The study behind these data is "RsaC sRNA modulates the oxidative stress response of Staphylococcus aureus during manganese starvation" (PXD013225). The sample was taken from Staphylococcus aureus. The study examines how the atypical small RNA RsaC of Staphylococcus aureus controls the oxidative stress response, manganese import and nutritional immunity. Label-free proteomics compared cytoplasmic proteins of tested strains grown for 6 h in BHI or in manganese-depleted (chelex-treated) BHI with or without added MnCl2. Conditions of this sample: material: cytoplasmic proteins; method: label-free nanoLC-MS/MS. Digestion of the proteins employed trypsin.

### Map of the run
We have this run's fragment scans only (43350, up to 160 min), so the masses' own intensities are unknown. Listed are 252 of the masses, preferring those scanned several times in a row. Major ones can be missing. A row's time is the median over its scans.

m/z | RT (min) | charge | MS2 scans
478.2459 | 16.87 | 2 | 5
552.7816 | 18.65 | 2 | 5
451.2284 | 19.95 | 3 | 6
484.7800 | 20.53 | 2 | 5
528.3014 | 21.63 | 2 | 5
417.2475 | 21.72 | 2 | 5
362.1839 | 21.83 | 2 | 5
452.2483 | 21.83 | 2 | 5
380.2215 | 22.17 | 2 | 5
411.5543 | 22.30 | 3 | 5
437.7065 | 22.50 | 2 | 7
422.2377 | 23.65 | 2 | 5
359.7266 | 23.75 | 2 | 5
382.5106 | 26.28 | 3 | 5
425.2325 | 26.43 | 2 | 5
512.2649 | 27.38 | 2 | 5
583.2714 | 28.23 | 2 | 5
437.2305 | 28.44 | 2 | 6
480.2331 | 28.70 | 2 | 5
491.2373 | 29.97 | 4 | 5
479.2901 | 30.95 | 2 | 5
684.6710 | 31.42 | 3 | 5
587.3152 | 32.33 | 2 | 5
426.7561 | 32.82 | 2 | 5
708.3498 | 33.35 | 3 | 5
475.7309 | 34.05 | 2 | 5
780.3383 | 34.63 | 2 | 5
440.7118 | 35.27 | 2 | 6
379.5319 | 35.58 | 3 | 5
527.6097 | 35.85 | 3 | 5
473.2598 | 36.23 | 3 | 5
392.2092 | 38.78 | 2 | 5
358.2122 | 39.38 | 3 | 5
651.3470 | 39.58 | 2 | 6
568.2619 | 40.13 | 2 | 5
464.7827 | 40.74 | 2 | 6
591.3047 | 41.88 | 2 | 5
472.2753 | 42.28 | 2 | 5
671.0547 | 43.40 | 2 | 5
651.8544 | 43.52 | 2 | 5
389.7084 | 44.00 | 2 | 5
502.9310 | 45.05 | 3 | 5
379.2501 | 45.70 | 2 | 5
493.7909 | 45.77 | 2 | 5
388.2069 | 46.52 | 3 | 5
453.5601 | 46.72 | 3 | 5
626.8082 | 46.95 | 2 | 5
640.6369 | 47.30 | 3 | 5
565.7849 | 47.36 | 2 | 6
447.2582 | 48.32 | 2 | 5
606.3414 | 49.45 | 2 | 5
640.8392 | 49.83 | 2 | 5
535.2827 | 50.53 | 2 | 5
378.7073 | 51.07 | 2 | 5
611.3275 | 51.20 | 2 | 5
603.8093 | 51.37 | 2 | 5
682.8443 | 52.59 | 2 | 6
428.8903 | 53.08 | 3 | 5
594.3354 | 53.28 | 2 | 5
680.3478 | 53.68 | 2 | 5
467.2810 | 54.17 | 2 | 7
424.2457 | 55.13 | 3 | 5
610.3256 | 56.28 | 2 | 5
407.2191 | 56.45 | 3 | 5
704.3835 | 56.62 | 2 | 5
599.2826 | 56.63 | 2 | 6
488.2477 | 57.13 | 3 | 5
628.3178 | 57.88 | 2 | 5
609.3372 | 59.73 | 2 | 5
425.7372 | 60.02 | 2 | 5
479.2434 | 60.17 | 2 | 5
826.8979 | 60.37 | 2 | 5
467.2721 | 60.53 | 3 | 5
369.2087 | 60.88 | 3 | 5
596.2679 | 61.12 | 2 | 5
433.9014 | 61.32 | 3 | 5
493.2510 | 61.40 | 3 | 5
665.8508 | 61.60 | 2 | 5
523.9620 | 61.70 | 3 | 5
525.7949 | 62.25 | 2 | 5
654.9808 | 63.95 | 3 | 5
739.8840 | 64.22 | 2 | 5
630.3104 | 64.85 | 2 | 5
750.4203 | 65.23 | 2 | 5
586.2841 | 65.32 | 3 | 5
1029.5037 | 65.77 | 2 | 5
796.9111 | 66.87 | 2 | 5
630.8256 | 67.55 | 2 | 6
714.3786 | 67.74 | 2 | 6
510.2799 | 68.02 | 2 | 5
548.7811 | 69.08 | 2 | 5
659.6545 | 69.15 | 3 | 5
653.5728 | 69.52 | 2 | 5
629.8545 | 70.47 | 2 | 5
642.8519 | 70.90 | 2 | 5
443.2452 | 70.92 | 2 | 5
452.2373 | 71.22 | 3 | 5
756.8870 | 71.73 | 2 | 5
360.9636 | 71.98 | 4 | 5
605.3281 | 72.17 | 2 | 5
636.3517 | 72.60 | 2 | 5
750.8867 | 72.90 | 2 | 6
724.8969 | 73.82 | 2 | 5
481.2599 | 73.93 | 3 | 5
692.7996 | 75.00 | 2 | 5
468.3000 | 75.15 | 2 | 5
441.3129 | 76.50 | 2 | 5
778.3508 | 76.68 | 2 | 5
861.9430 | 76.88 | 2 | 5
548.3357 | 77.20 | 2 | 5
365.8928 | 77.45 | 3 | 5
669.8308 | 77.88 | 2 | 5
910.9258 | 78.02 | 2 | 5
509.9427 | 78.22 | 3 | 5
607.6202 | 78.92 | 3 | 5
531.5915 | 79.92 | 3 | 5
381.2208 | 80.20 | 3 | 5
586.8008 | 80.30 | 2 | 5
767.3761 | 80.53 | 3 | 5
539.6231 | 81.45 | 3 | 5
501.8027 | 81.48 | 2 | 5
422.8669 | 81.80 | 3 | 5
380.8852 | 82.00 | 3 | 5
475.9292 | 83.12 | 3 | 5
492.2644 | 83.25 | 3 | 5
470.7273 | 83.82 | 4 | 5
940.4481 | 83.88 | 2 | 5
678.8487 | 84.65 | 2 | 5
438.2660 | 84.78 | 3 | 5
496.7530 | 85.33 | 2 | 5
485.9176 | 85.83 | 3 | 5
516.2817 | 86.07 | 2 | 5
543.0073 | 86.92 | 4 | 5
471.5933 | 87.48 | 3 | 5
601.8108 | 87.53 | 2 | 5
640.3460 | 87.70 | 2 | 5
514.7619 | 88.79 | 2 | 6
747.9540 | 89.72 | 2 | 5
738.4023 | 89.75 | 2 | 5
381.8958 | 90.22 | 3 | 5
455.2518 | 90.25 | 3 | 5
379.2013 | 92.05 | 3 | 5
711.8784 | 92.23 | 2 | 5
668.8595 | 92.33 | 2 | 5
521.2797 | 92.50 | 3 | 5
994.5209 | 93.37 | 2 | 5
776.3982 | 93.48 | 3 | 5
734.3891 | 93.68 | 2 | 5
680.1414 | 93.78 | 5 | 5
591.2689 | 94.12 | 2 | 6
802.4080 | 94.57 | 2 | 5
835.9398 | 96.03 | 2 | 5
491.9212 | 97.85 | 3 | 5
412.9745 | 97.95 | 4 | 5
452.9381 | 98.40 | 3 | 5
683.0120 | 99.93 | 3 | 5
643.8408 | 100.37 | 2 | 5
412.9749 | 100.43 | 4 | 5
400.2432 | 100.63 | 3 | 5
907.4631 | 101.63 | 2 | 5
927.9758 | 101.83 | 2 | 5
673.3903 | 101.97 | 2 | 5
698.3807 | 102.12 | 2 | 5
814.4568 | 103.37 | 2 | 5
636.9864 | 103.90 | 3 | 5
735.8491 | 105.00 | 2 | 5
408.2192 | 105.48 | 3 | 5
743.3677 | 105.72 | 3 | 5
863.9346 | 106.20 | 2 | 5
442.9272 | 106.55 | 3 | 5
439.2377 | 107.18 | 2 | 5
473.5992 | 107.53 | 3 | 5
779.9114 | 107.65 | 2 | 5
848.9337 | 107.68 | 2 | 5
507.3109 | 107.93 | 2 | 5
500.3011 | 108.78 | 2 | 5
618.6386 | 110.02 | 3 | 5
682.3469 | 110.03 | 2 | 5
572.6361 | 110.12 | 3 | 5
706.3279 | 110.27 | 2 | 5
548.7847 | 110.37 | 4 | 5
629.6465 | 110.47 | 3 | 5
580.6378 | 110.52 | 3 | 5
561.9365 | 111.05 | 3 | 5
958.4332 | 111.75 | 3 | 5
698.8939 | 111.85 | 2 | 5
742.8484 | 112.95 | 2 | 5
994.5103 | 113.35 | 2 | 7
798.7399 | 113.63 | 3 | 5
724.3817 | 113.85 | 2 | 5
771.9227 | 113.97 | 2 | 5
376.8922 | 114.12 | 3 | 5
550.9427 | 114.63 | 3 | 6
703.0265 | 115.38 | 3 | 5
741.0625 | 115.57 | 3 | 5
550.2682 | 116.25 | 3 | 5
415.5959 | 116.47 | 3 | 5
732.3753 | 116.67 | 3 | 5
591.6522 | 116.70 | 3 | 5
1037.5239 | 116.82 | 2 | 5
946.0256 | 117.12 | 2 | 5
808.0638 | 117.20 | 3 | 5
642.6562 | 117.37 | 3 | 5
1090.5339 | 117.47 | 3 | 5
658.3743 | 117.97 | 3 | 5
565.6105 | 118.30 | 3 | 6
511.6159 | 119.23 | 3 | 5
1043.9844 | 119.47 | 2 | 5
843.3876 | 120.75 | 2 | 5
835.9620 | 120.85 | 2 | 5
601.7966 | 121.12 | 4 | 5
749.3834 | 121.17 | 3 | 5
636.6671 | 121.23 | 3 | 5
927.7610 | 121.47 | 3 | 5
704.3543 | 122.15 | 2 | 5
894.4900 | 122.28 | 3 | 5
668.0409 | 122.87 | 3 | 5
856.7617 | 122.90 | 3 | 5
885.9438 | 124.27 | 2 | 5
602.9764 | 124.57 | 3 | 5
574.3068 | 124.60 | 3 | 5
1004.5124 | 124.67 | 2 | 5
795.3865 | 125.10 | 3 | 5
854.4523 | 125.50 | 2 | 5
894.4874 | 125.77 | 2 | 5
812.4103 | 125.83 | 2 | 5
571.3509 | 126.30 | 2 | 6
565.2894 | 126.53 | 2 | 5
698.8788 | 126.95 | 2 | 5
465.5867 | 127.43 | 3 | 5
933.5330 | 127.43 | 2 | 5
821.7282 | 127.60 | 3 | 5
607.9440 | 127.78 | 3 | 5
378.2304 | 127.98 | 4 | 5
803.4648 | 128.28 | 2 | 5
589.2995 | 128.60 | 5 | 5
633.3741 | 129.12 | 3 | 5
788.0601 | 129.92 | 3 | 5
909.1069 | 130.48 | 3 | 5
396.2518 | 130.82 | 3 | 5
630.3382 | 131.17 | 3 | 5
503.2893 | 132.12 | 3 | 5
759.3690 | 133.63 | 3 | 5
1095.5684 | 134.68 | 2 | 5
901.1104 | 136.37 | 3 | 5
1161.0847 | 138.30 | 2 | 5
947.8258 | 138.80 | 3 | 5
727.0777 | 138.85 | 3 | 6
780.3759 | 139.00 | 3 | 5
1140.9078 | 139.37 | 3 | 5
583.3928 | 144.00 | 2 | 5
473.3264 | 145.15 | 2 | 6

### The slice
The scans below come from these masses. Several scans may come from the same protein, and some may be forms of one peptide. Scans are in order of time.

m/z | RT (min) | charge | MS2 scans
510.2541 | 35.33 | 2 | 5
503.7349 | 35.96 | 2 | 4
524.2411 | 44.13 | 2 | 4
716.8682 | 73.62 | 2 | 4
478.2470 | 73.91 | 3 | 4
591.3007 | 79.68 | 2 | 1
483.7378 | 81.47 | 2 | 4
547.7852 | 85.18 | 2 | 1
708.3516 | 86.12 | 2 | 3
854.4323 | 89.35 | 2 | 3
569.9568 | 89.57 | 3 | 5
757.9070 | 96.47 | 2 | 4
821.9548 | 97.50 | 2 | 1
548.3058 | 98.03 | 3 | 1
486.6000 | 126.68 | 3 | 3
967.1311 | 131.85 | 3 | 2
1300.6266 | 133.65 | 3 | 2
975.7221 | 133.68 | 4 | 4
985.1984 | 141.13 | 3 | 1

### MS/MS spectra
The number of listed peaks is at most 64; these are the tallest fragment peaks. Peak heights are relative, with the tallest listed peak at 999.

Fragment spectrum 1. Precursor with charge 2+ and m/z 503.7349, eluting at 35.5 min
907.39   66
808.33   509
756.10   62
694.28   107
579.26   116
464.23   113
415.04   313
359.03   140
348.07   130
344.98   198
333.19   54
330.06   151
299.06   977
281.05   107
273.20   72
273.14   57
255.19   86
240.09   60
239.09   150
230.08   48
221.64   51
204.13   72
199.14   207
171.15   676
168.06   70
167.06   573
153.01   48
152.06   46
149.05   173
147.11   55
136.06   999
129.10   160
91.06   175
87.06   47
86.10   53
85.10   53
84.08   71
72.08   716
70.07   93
Peak identities: 72.08 is immonium V; 87.06 is immonium N; 171.15 is a2+; 199.14 is b2+; 333.19 is y3+; 464.23 is y4+; 579.26 is y5+; 694.28 is y6+; 808.33 is y7+; 907.39 is y8+
Leading candidate: VVNDDMTGR - almost certain

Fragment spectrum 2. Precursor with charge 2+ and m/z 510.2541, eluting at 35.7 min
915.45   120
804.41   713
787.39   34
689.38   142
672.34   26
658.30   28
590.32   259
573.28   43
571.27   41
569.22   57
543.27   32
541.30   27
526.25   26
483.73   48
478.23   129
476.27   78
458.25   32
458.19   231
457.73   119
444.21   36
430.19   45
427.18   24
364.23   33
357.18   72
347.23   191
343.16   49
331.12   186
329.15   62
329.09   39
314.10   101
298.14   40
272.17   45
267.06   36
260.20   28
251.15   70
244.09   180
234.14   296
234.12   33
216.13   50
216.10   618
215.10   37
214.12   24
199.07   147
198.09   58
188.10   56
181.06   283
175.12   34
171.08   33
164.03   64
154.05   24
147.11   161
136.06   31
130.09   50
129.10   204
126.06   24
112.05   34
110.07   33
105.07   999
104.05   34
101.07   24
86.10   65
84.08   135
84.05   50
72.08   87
Peak identities: 72.08 is immonium V; 84.05 is immonium E-H2O; 84.08 is immonium K-NH3; 86.10 is immonium L/I; 101.07 is immonium Q; 129.10 is y1-H2O+; 130.09 is y1-NH3+; 147.11 is y1+; 188.10 is a2+; 198.09 is b2-H2O+; 199.07 is b2-NH3+; 214.12 is int(VN); 215.10 is int(DV); 216.10 is b2+; 216.13 is y2-H2O+; 234.14 is y2+; 244.09 is int(QD); 314.10 is b3-NH3+; 329.15 is int(DVN); 331.12 is b3+; 343.16 is int(QDV); 347.23 is y3+; 357.18 is int(NEL); 430.19 is b4+; 444.21 is int(NELS); 457.73 is y8-H2O++; 458.19 is int(DVNE); 476.27 is y4+; 573.28 is y5-NH3+; 590.32 is y5+; 689.38 is y6+; 787.39 is y7-NH3+; 804.41 is y7+; 915.45 is y8-NH3+
Leading candidate: SQDVNELSK - almost certain

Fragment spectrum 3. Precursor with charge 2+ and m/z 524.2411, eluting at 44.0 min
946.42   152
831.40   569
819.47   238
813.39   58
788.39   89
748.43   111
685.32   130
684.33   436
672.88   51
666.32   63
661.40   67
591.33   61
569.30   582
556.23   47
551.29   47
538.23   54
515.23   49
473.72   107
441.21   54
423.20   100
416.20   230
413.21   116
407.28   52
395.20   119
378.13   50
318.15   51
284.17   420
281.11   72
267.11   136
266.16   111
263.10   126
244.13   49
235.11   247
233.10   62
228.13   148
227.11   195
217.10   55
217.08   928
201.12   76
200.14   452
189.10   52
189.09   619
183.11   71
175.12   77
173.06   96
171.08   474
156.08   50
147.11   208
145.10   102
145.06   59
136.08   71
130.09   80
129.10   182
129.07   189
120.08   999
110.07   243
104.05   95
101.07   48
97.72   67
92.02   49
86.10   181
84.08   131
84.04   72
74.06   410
Peak identities: 74.06 is a1+; 84.04 is immonium E-H2O; 84.08 is immonium K-NH3; 110.07 is immonium H; 120.08 is immonium F; 129.10 is y1-H2O+; 130.09 is y1-NH3+; 145.06 is int(DG-CO); 147.11 is y1+; 173.06 is int(DG); 189.09 is a2+; 217.08 is b2+; 235.11 is int(DF-CO); 263.10 is int(DF); 266.16 is y2-H2O+; 267.11 is int(EH); 284.17 is y2+; 378.13 is int(DFD); 395.20 is y3-H2O+; 413.21 is y3+; 416.20 is y7++; 423.20 is int(GVEH); 473.72 is y8++; 515.23 is p-H2O++; 551.29 is y5-H2O+; 569.30 is y5+; 666.32 is y6-H2O+; 684.33 is y6+; 813.39 is y7-H2O+; 831.40 is y7+; 946.42 is y8+
Leading candidate: TDFDGVEHK - almost certain

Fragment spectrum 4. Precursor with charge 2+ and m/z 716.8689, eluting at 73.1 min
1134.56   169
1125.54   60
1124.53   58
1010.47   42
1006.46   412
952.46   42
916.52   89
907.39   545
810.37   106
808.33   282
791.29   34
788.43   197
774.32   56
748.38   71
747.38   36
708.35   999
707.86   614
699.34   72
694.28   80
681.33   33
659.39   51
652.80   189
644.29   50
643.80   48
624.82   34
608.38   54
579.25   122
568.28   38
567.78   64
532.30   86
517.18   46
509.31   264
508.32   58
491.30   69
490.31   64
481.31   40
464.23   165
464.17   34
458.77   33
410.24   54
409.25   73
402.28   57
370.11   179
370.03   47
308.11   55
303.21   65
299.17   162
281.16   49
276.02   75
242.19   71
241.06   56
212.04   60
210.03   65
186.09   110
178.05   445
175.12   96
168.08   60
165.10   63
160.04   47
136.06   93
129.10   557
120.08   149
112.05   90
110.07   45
Against scan 1, this peptide measures about 426.27 Da heavier. The peaks in common include scan 1's y4+, y5+, y6+, y7+ and y8+.
Peak identities: 168.08 is b2-H2O+; 175.12 is y1+; 186.09 is b2+; 242.19 is int(LK); 281.16 is b3-H2O+; 299.17 is b3+; 409.25 is b4-H2O+; 410.24 is b4-NH3+; 464.23 is y4+; 508.32 is b5-H2O+; 509.31 is b5-NH3+; 567.78 is y10++; 579.25 is y5+; 608.38 is b6-NH3+; 694.28 is y6+; 707.86 is p-H2O++; 708.35 is p-NH3++; 791.29 is y7-NH3+; 808.33 is y7+; 907.39 is y8+; 1006.46 is y9+; 1134.56 is y10+
Leading candidate: QGLKVVNDDMTGR - highly likely

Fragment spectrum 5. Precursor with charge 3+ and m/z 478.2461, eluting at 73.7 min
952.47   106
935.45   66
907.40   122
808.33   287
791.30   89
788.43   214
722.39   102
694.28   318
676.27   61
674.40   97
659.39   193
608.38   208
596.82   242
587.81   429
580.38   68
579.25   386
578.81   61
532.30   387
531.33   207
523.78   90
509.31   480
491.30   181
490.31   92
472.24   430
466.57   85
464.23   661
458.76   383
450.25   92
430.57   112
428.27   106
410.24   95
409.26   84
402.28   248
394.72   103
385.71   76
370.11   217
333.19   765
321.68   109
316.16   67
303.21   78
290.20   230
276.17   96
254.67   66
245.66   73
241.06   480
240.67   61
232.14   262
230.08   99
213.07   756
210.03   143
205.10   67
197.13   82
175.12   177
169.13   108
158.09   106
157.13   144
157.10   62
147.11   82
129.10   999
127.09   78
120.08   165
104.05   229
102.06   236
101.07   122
The same neutral mass as scan 4, in a different charge state. Recurring here: scan 4's y1+, y4+, y6+, y7+ and y8+.
Peak identities: 101.07 is a1+; 104.05 is immonium M; 158.09 is a2+; 175.12 is y1+; 232.14 is y2+; 254.67 is b5-H2O++; 316.16 is y3-NH3+; 333.19 is y3+; 409.26 is b4-H2O+; 410.24 is b4-NH3+; 464.23 is y4+; 472.24 is p-H2O+++; 509.31 is b5-NH3+; 608.38 is b6-NH3+; 676.27 is y6-H2O+; 694.28 is y6+; 791.30 is y7-NH3+; 808.33 is y7+; 907.40 is y8+; 952.47 is b9-NH3+
Leading candidate: QGLKVVNDDMTGR - almost certain

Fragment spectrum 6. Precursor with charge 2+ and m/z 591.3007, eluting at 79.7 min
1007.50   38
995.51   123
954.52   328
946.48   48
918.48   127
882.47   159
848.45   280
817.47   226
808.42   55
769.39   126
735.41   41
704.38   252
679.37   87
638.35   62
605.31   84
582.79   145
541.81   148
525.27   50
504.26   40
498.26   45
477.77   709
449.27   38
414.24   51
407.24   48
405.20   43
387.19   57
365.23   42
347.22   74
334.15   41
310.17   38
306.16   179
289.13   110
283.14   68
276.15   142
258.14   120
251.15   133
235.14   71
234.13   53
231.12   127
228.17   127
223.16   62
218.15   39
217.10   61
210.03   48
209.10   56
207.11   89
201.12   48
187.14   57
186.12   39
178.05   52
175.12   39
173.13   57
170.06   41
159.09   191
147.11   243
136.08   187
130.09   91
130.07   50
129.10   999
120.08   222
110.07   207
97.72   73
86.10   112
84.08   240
Peak identities: 84.08 is immonium K-NH3; 120.08 is immonium F; 129.10 is y1-H2O+; 130.09 is y1-NH3+; 147.11 is y1+; 159.09 is immonium W; 306.16 is a2+; 334.15 is b2+; 449.27 is y4+; 498.26 is y9++; 582.79 is p-NH3++; 848.45 is y8+; 995.51 is y9+
Leading candidate: WFGQDVSKSK - highly likely
Likely interfering peptide: VKHLVTVEEK, 2+, precursor 591.35. Ions: 228.17 is b2+; 276.15 is y2+; 365.23 is b3+; 405.20 is y3+; 504.26 is y4+; 605.31 is y5+; 704.38 is y6+; 817.47 is y7+; 954.52 is y8+

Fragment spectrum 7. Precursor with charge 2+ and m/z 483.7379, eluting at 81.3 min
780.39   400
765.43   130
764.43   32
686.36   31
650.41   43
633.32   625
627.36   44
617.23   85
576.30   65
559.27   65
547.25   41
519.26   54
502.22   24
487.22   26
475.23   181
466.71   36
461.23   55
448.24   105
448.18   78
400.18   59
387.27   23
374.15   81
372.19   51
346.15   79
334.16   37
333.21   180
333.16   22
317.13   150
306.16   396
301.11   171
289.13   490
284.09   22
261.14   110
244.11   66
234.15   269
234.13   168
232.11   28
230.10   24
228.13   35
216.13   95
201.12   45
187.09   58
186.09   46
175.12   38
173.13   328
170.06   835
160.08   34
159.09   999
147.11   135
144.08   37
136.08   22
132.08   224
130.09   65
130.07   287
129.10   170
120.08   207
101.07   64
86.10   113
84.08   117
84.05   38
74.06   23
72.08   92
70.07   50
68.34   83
Against scan 6, the neutral mass is about 215.13 Da lighter. Recurring here: scan 6's b2+ and y1+. Shifted by that mass: that scan's y4+ to 234.15 (y2+ here), y8+ to 633.32 (y6+ here), y9+ to 780.39 (y7+ here).
Peak identities: 72.08 is immonium V; 84.05 is immonium Q-NH3; 84.08 is immonium K-NH3; 101.07 is immonium Q; 120.08 is immonium F; 129.10 is y1-H2O+; 130.09 is y1-NH3+; 147.11 is y1+; 159.09 is immonium W; 186.09 is int(GQ); 216.13 is y2-H2O+; 234.15 is y2+; 301.11 is int(GQD); 306.16 is a2+; 333.16 is int(FGQ); 333.21 is y3+; 334.16 is b2+; 400.18 is int(GQDV); 448.18 is int(FGQD); 448.24 is y4+; 475.23 is p-NH3++; 559.27 is y5-NH3+; 576.30 is y5+; 617.23 is b5-NH3+; 633.32 is y6+; 780.39 is y7+
Leading candidate: WFGQDVSK - almost certain

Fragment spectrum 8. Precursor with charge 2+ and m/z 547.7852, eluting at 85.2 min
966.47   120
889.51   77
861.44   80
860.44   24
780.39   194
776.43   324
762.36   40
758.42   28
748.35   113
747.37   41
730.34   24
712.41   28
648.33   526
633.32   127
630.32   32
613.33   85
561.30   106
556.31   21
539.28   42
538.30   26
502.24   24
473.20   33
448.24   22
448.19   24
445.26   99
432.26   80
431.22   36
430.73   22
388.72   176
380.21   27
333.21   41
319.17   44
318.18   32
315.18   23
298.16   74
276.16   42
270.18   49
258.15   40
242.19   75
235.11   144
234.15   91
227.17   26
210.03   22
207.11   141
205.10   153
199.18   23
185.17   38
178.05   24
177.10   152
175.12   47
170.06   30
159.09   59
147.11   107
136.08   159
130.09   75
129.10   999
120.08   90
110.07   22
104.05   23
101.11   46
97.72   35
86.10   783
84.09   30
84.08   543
Compared with scan 7, this peptide measures about 128.09 Da heavier. The peaks in common include scan 7's y1+, y2+, y3+, y4+, y6+ and y7+.
Peak identities: 84.08 is immonium K-NH3; 101.11 is a1+; 120.08 is immonium F; 129.10 is y1-H2O+; 130.09 is y1-NH3+; 147.11 is y1+; 159.09 is immonium W; 234.15 is y2+; 298.16 is b2-NH3+; 315.18 is b2+; 333.21 is y3+; 431.22 is b7++; 448.24 is y4+; 539.28 is p-NH3++; 633.32 is y6+; 762.36 is b6+; 780.39 is y7+; 861.44 is b7+; 966.47 is y8+
Leading candidate: KWFGQDVSK - almost certain
Likely interfering peptide: GFIKSELGSR, 2+, precursor 547.30. Ions: 175.12 is y1+; 205.10 is b2+; 318.18 is b3+; 319.17 is y3+; 432.26 is y4+; 561.30 is y5+; 648.33 is y6+; 776.43 is y7+; 889.51 is y8+

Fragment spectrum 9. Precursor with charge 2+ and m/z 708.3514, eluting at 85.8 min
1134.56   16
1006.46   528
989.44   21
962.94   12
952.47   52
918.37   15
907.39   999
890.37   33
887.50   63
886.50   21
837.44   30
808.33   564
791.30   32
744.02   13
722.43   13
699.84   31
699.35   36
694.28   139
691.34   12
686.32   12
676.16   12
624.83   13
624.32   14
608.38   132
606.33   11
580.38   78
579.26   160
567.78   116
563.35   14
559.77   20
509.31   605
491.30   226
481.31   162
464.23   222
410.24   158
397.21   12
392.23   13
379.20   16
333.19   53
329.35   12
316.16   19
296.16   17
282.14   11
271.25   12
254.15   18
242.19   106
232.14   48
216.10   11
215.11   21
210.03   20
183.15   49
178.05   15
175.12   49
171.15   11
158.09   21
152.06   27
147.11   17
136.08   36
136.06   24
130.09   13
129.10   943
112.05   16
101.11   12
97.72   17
Compared with scan 5, the neutral mass is about 17.03 Da lighter. Shared peaks include that scan's y1+, y2+, y3+, y4+, y6+, y7+ and y8+.
Peak identities: 101.11 is immonium K; 158.09 is y1-NH3+; 175.12 is y1+; 215.11 is y2-NH3+; 232.14 is y2+; 242.19 is int(LK); 254.15 is a3+; 282.14 is b3+; 316.16 is y3-NH3+; 333.19 is y3+; 392.23 is b4-H2O+; 410.24 is b4+; 464.23 is y4+; 481.31 is a5+; 491.30 is b5-H2O+; 509.31 is b5+; 567.78 is y10++; 579.26 is y5+; 580.38 is a6+; 608.38 is b6+; 624.32 is y11++; 694.28 is y6+; 699.35 is p-H2O++; 699.84 is p-NH3++; 791.30 is y7-NH3+; 808.33 is y7+; 837.44 is b8+; 890.37 is y8-NH3+; 907.39 is y8+; 952.47 is b9+; 989.44 is y9-NH3+; 1006.46 is y9+; 1134.56 is y10+
Leading candidate: (pyro)-QGLKVVNDDMTGR - almost certain

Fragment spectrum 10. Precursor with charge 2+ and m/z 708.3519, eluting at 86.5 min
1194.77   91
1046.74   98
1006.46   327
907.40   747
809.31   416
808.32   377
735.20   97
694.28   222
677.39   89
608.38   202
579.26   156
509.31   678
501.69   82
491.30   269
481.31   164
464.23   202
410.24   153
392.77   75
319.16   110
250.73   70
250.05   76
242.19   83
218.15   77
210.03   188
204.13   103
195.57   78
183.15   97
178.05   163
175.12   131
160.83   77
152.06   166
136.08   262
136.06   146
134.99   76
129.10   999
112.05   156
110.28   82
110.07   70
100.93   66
The same precursor as scan 9. The peaks in common include scan 9's b6+, y1+, y4+, y5+, y6+, y7+, y8+ and y9+.
Peak identities: 175.12 is y1+; 242.19 is int(LK); 410.24 is b4+; 464.23 is y4+; 481.31 is a5+; 491.30 is b5-H2O+; 509.31 is b5+; 579.26 is y5+; 608.38 is b6+; 694.28 is y6+; 808.32 is y7+; 907.40 is y8+; 1006.46 is y9+
Leading candidate: (pyro)-QGLKVVNDDMTGR - almost certain

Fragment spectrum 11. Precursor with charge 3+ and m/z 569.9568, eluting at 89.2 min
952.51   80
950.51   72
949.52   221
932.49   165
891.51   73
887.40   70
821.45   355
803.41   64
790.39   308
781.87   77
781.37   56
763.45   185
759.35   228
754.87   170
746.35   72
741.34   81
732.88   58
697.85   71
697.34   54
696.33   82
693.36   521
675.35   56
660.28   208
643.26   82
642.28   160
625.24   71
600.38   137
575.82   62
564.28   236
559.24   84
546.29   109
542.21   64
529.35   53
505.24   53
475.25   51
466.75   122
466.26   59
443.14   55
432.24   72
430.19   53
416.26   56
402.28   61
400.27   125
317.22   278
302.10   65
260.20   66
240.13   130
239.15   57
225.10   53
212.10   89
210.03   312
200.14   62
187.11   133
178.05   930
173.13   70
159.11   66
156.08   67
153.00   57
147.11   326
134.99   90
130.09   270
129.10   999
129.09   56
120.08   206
Peak identities: 120.08 is immonium F; 129.10 is y1-H2O+; 130.09 is y1-NH3+; 147.11 is y1+; 159.11 is y3++; 200.14 is b2+; 260.20 is y2+; 302.10 is int(ADD); 317.22 is y3+; 430.19 is b4+; 432.24 is y4+; 466.26 is y8-H2O++; 466.75 is y8-NH3++; 475.25 is y8++; 505.24 is int(KFND); 542.21 is b5-NH3+; 546.29 is y5+; 559.24 is b5+; 564.28 is p-NH3+++; 642.28 is b6-H2O+; 643.26 is b6-NH3+; 660.28 is b6+; 675.35 is y6-H2O+; 693.36 is y6+; 696.33 is b12++; 697.34 is y12++; 741.34 is b7-H2O+; 746.35 is y13-NH3++; 754.87 is y13++; 759.35 is b7+; 781.37 is b14++; 781.87 is y14-NH3++; 790.39 is y14++; 821.45 is y7+; 887.40 is b8+; 932.49 is y8-NH3+; 949.52 is y8+
Leading candidate: KADDETVQKFNDGLK - almost certain

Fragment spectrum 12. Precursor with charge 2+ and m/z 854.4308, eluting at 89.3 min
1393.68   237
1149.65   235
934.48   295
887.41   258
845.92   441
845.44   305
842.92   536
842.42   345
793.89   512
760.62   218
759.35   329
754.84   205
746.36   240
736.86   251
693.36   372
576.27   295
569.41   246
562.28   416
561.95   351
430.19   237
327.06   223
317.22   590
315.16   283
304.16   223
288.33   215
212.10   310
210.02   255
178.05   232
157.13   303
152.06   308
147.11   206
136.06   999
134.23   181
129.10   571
The same neutral mass as scan 11, at another charge and at about the same time. The peaks in common include scan 11's b4+, b7+, b8+, y1+, y3+ and y6+.
Peak identities: 129.10 is y1-H2O+; 147.11 is y1+; 315.16 is b3+; 317.22 is y3+; 430.19 is b4+; 693.36 is y6+; 746.36 is y13-NH3++; 759.35 is b7+; 845.92 is p-NH3++; 887.41 is b8+; 1393.68 is y12+
Leading candidate: KADDETVQKFNDGLK - almost certain

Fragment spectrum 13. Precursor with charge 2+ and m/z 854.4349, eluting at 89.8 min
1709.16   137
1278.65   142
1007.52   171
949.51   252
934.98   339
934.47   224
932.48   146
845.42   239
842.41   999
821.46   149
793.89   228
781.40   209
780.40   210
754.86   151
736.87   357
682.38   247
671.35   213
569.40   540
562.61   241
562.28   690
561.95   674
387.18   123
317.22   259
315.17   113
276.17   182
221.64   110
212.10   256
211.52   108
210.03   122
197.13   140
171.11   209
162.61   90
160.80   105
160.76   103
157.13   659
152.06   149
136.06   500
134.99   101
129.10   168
Same neutral mass as scan 11, at another charge. Recurring here: that scan's y3+, y7+, y8+ and y13++.
Peak identities: 129.10 is y1-H2O+; 315.17 is b3+; 317.22 is y3+; 754.86 is y13++; 821.46 is y7+; 845.42 is p-H2O++; 932.48 is y8-NH3+; 949.51 is y8+; 1278.65 is y11+
Leading candidate: KADDETVQKFNDGLK - highly likely

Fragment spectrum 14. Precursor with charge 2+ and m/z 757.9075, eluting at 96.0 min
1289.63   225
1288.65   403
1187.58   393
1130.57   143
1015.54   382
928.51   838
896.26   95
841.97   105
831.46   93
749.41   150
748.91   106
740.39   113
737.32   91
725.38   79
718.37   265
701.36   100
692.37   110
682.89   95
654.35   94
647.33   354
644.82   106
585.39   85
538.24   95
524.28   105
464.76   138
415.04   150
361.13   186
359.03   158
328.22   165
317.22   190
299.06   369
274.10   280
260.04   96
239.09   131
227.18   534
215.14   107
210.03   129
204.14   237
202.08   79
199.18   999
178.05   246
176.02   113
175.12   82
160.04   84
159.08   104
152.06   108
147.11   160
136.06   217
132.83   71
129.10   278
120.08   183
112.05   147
Peak identities: 129.10 is y1-H2O+; 147.11 is y1+; 159.08 is int(TG); 199.18 is a2+; 202.08 is int(SN); 204.14 is y2+; 215.14 is int(LT); 227.18 is b2+; 274.10 is int(TGD); 317.22 is y3+; 328.22 is b3+; 361.13 is int(TGDS); 464.76 is y9++; 644.82 is y13++; 647.33 is y6+; 692.37 is y14-H2O++; 701.36 is y14++; 718.37 is y7+; 831.46 is y8+; 928.51 is y9+; 1015.54 is y10+; 1130.57 is y11+; 1187.58 is y12+; 1288.65 is y13+
Leading candidate: LLTGDSPLASNELGK - almost certain

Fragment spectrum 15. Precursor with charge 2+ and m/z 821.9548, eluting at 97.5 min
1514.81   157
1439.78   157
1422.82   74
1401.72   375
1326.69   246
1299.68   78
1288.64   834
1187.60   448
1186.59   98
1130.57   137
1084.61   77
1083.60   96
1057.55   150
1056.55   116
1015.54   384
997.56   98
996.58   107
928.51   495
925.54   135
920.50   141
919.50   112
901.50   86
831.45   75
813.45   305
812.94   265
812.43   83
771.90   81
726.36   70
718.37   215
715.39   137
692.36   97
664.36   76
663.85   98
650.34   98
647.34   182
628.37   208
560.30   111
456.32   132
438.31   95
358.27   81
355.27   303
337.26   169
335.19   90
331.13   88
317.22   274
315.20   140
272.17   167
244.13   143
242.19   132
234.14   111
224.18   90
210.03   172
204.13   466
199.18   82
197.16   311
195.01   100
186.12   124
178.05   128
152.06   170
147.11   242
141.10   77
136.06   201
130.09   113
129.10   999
Compared with scan 14, the neutral mass is about 128.09 Da heavier. Shared peaks include scan 14's y6+, y7+, y8+, y9+, y10+, y11+, y12+ and y13+. Shifted by that mass: scan 14's b2+ to 355.27 (b3+ here), b3+ to 456.32 (b4+ here).
Peak identities: 129.10 is y1-H2O+; 130.09 is y1-NH3+; 147.11 is y1+; 186.12 is y2-H2O+; 204.13 is y2+; 224.18 is b2-H2O+; 242.19 is b2+; 317.22 is y3+; 337.26 is b3-H2O+; 355.27 is b3+; 438.31 is b4-H2O+; 456.32 is b4+; 560.30 is y5+; 628.37 is b6+; 647.34 is y6+; 663.85 is b13++; 692.36 is y14-H2O++; 715.39 is b7+; 718.37 is y7+; 812.94 is p-H2O++; 831.45 is y8+; 925.54 is b9+; 928.51 is y9+; 996.58 is b10+; 1015.54 is y10+; 1083.60 is b11+; 1130.57 is y11+; 1187.60 is y12+; 1288.64 is y13+; 1326.69 is b13+; 1401.72 is y14+; 1439.78 is b14+; 1514.81 is y15+
Leading candidate: KLLTGDSPLASNELGK - almost certain

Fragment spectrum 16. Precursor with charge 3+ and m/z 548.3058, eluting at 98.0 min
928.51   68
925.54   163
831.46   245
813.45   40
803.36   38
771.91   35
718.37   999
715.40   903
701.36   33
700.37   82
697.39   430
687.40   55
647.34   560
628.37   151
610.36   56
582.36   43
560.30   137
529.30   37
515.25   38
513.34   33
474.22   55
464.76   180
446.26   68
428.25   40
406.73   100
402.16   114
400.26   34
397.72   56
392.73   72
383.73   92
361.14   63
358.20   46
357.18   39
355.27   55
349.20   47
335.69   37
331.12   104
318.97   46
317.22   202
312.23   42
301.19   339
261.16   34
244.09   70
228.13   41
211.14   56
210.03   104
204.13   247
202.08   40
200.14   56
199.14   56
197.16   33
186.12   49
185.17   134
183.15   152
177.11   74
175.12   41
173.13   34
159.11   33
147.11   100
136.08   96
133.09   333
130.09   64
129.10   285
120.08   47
The same neutral mass as scan 15, at another charge. Shared peaks include that scan's y1+, y2+, y3+, y5+, y6+, y7+, y8+ and y9+.
Peak identities: 129.10 is y1-H2O+; 130.09 is y1-NH3+; 147.11 is y1+; 159.11 is y3++; 183.15 is int(PL-CO); 186.12 is y2-H2O+; 202.08 is int(SN); 204.13 is y2+; 211.14 is int(PL); 244.09 is int(NE); 317.22 is y3+; 331.12 is int(SNE); 349.20 is b7-H2O++; 355.27 is b3+; 357.18 is int(NEL); 358.20 is b7++; 361.14 is int(TGDS); 397.72 is b8-H2O++; 402.16 is int(ASNE); 406.73 is b8++; 428.25 is y4-H2O+; 446.26 is y4+; 464.76 is y9++; 513.34 is b5+; 560.30 is y5+; 610.36 is b6-H2O+; 628.37 is b6+; 647.34 is y6+; 687.40 is a7+; 697.39 is b7-H2O+; 700.37 is y7-H2O+; 701.36 is y14++; 715.40 is b7+; 718.37 is y7+; 813.45 is y8-H2O+; 831.46 is y8+; 925.54 is b9+; 928.51 is y9+
Leading candidate: KLLTGDSPLASNELGK - almost certain

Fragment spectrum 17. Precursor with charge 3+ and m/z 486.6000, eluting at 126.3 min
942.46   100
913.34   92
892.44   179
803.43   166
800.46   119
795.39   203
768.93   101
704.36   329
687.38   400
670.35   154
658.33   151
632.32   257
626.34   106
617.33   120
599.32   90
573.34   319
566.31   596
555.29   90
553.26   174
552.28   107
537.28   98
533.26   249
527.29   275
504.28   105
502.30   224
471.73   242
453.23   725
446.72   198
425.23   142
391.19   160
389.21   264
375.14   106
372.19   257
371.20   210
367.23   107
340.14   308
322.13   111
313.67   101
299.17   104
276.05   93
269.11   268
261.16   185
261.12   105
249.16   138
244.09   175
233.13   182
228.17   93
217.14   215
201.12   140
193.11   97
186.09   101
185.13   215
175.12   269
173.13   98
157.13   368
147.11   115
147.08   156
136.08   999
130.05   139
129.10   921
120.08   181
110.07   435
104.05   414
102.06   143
Peak identities: 102.06 is immonium E; 104.05 is immonium M; 129.10 is y1-H2O+; 147.11 is y1+; 157.13 is a2+; 185.13 is b2+; 261.16 is y2+; 299.17 is int(LNA); 371.20 is y3-H2O+; 372.19 is y3-NH3+; 375.14 is int(NEM); 389.21 is y3+; 502.30 is y4+; 527.29 is b5+; 573.34 is y5+; 658.33 is b6+; 670.35 is y6-NH3+; 687.38 is y6+; 800.46 is y7+
Leading candidate: LAVNEMLNAIQNK - almost certain
Likely interfering peptide: HMALLPYVKEEQ, 3+, precursor 486.59. Ions: 147.08 is y1+; 269.11 is b2+; 340.14 is b3+; 453.23 is b4+; 533.26 is y4+; 566.31 is b5+; 632.32 is y5+; 795.39 is y6+; 892.44 is y7+

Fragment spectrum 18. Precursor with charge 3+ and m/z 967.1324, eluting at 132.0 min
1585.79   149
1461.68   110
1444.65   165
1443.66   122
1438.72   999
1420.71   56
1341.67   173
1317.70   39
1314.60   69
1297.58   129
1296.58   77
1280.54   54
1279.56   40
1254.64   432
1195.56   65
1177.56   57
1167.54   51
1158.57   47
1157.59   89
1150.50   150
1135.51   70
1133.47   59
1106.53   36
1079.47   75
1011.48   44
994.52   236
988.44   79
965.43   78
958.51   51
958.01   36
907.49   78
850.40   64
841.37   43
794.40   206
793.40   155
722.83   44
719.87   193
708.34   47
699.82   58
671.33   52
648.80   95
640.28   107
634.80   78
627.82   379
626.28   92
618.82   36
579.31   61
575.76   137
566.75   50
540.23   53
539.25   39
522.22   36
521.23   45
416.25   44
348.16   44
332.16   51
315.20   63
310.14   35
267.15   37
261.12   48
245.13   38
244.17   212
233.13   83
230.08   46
Peak identities: 230.08 is int(DN); 233.13 is int(PY-CO); 244.17 is y2+; 245.13 is int(FP); 261.12 is int(PY); 310.14 is b3-NH3+; 315.20 is y3+; 332.16 is int(FPS); 348.16 is int(SPY); 416.25 is y4+; 521.23 is b5-H2O+; 522.22 is b5-NH3+; 539.25 is b5+; 540.23 is b10-NH3++; 575.76 is b11-NH3++; 579.31 is y5+; 618.82 is y11-H2O++; 627.82 is y11++; 648.80 is b12-H2O++; 671.33 is y12++; 719.87 is y13++; 722.83 is b13-NH3++; 793.40 is y14++; 794.40 is y7+; 850.40 is b8-NH3+; 907.49 is y8+; 965.43 is b9-NH3+; 988.44 is b18-NH3++; 994.52 is y9+; 1079.47 is b10-NH3+; 1150.50 is b11-NH3+; 1157.59 is y10+; 1254.64 is y11+; 1296.58 is b12-H2O+; 1297.58 is b12-NH3+; 1314.60 is b12+; 1341.67 is y12+; 1420.71 is y13-H2O+; 1438.72 is y13+; 1443.66 is b13-H2O+; 1444.65 is b13-NH3+; 1461.68 is b13+; 1585.79 is y14+
Leading candidate: QPTPDKAEDNAFFPSPYSLSQYTAPK - almost certain

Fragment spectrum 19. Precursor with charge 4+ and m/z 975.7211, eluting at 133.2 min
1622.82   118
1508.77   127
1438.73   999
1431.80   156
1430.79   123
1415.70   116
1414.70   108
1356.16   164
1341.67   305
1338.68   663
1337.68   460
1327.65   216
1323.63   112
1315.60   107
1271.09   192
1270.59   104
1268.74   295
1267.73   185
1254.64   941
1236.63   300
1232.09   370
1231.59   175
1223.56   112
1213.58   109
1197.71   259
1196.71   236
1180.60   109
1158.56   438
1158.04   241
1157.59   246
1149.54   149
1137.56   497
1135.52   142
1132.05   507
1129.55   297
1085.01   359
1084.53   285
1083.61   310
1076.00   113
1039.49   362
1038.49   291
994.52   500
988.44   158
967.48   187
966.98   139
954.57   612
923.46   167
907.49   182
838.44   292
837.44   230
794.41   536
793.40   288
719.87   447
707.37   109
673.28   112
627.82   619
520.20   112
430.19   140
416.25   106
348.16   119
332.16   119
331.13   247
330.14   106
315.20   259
Relative to scan 18, the neutral mass is about 1000.48 Da heavier. Recurring here: scan 18's y9+, y10+, y11+, y11++, y12+, y13+, y13++ and y14++.
Peak identities: 315.20 is y3+; 330.14 is int(SPY-H2O); 331.13 is b3+; 332.16 is int(FPS); 348.16 is int(SPY); 416.25 is y4+; 430.19 is b4+; 627.82 is y11++; 673.28 is b6+; 707.37 is y6+; 719.87 is y13++; 793.40 is y14++; 794.41 is y7+; 907.49 is y8+; 994.52 is y9+; 1076.00 is b20-NH3++; 1084.53 is b20++; 1129.55 is b10+; 1149.54 is b21-NH3++; 1157.59 is y10+; 1158.04 is b21++; 1231.59 is b22++; 1232.09 is b22++ M+1; 1236.63 is y11-H2O+; 1254.64 is y11+; 1271.09 is b23-H2O++; 1323.63 is b24++; 1327.65 is b12+; 1341.67 is y12+; 1438.73 is y13+
Leading candidate: SQDVNELSKQPTPDKAEDNAFFPSPYSLSQYTAPK - almost certain

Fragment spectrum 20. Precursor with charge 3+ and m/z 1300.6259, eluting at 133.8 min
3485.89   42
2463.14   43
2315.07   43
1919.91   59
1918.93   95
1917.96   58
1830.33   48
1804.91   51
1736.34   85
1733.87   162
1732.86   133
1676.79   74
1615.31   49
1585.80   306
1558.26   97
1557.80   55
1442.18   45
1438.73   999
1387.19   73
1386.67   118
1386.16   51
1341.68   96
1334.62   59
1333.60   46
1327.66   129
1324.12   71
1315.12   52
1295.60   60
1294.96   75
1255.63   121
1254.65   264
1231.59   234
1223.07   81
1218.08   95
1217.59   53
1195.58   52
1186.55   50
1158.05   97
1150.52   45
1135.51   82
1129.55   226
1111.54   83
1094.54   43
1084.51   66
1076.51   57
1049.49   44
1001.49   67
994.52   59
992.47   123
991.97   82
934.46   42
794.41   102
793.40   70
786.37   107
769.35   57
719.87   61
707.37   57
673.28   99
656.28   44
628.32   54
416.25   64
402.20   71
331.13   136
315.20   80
The same neutral mass as scan 19, in a different charge state. Recurring here: that scan's y6+, y7+, y9+, y11+, y12+, y13+, y13++ and y14++.
Peak identities: 315.20 is y3+; 331.13 is b3+; 416.25 is y4+; 673.28 is b6+; 707.37 is y6+; 719.87 is y13++; 769.35 is b7-NH3+; 786.37 is b7+; 793.40 is y14++; 794.41 is y7+; 934.46 is b17++; 991.97 is b18++; 992.47 is b18++ M+1; 994.52 is y9+; 1001.49 is b9+; 1084.51 is b20++; 1111.54 is b10-H2O+; 1129.55 is b10+; 1158.05 is b21++; 1223.07 is b22-NH3++; 1231.59 is b22++; 1254.65 is y11+; 1294.96 is p-NH3+++; 1315.12 is b24-NH3++; 1327.66 is b12+; 1341.68 is y12+; 1386.16 is y25++; 1386.67 is y25++ M+1; 1438.73 is y13+; 1585.80 is y14+; 1732.86 is y15+; 1733.87 is y15+ M+1; 1917.96 is y17+; 2315.07 is b21+
Leading candidate: SQDVNELSKQPTPDKAEDNAFFPSPYSLSQYTAPK - almost certain

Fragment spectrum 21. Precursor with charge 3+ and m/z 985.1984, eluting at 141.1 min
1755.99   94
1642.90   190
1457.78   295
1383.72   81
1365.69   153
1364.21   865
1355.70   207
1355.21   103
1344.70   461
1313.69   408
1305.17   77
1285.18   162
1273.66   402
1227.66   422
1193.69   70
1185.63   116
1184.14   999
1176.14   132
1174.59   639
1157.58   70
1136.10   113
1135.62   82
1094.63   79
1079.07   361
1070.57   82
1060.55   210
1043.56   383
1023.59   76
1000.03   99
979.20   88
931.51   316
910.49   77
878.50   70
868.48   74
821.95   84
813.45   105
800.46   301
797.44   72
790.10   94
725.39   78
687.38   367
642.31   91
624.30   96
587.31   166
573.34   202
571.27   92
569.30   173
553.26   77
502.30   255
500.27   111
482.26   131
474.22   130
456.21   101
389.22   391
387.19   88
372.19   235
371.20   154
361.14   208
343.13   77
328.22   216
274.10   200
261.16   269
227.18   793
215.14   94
Against scan 14, the neutral mass is about 1438.77 Da heavier. Recurring here: scan 14's b2+ and b3+. Shifted by that mass, divided by the ion's charge: scan 14's y2+ to 1642.90 (y15+ here), y3+ to 1755.99 (y16+ here), y9++ to 1184.14 (y22++ here), y13++ to 1364.21 (y26++ here).
Peak identities: 215.14 is int(LT); 227.18 is b2+; 261.16 is y2+; 274.10 is int(TGD); 328.22 is b3+; 361.14 is int(TGDS); 371.20 is y3-H2O+; 372.19 is y3-NH3+; 387.19 is int(LTGD); 389.22 is y3+; 482.26 is b5-H2O+; 500.27 is b5+; 502.30 is y4+; 569.30 is b6-H2O+; 573.34 is y5+; 587.31 is b6+; 687.38 is y6+; 797.44 is b8+; 800.46 is y7+; 813.45 is y15-NH3++; 821.95 is y15++; 868.48 is b9+; 878.50 is y16++; 931.51 is y8+; 979.20 is p-H2O+++; 1000.03 is y18++; 1043.56 is y19++; 1060.55 is y9+; 1070.57 is y20-NH3++; 1079.07 is y20++; 1135.62 is y21++; 1157.58 is y10-NH3+; 1174.59 is y10+; 1184.14 is y22++; 1227.66 is y23++; 1273.66 is y11+; 1285.18 is y24++; 1305.17 is y25-NH3++; 1313.69 is y25++; 1344.70 is y12+; 1355.21 is y26-H2O++; 1355.70 is y26-NH3++; 1364.21 is y26++; 1457.78 is y13+; 1642.90 is y15+; 1755.99 is y16+
Leading candidate: LLTGDSPLASNELGKLAVNEMLNAIQNK - almost certain

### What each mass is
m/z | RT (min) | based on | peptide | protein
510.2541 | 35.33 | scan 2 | SQDVNELSK | hchA
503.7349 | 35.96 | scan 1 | VVNDDMTGR | hchA
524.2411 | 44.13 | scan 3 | TDFDGVEHK | hchA
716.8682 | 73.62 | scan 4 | QGLKVVNDDMTGR | hchA
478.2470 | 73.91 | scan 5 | QGLKVVNDDMTGR | hchA
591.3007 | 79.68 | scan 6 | WFGQDVSKSK | Amino acid ABC transporter substrate-binding protein (X5EJN4)
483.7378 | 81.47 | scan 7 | WFGQDVSK | Amino acid ABC transporter substrate-binding protein (X5EJN4)
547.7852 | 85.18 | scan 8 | KWFGQDVSK | Amino acid ABC transporter substrate-binding protein (X5EJN4)
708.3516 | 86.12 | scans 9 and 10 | (pyro)-QGLKVVNDDMTGR | hchA
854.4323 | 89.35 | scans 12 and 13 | KADDETVQKFNDGLK | Amino acid ABC transporter substrate-binding protein (X5EJN4)
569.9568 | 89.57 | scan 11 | KADDETVQKFNDGLK | Amino acid ABC transporter substrate-binding protein (X5EJN4)
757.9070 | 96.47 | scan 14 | LLTGDSPLASNELGK | hchA
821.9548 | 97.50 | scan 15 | KLLTGDSPLASNELGK | hchA
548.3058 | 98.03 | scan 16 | KLLTGDSPLASNELGK | hchA
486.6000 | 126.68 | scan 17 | LAVNEMLNAIQNK | hchA
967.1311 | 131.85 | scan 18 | QPTPDKAEDNAFFPSPYSLSQYTAPK | hchA
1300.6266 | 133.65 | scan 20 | SQDVNELSKQPTPDKAEDNAFFPSPYSLSQYTAPK | hchA
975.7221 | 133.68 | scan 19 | SQDVNELSKQPTPDKAEDNAFFPSPYSLSQYTAPK | hchA
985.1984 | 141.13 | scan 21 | LLTGDSPLASNELGKLAVNEMLNAIQNK | hchA

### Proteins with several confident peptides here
- Scans 1, 2, 3, 4, 5, 9, 10, 14, 15, 16, 17, 18, 19, 20 and 21: 10 peptides of Protein/nucleic acid deglycase HchA (hchA, P64312). These scans cover residues 2-45, 246-258 and 264-292 of its 292 residues.
- Scans 6, 7, 8, 11, 12 and 13: 4 peptides of Amino acid ABC transporter substrate-binding protein (ACR79_08425, X5EJN4). These scans cover residues 221-235 and 249-259 of its 259 residues.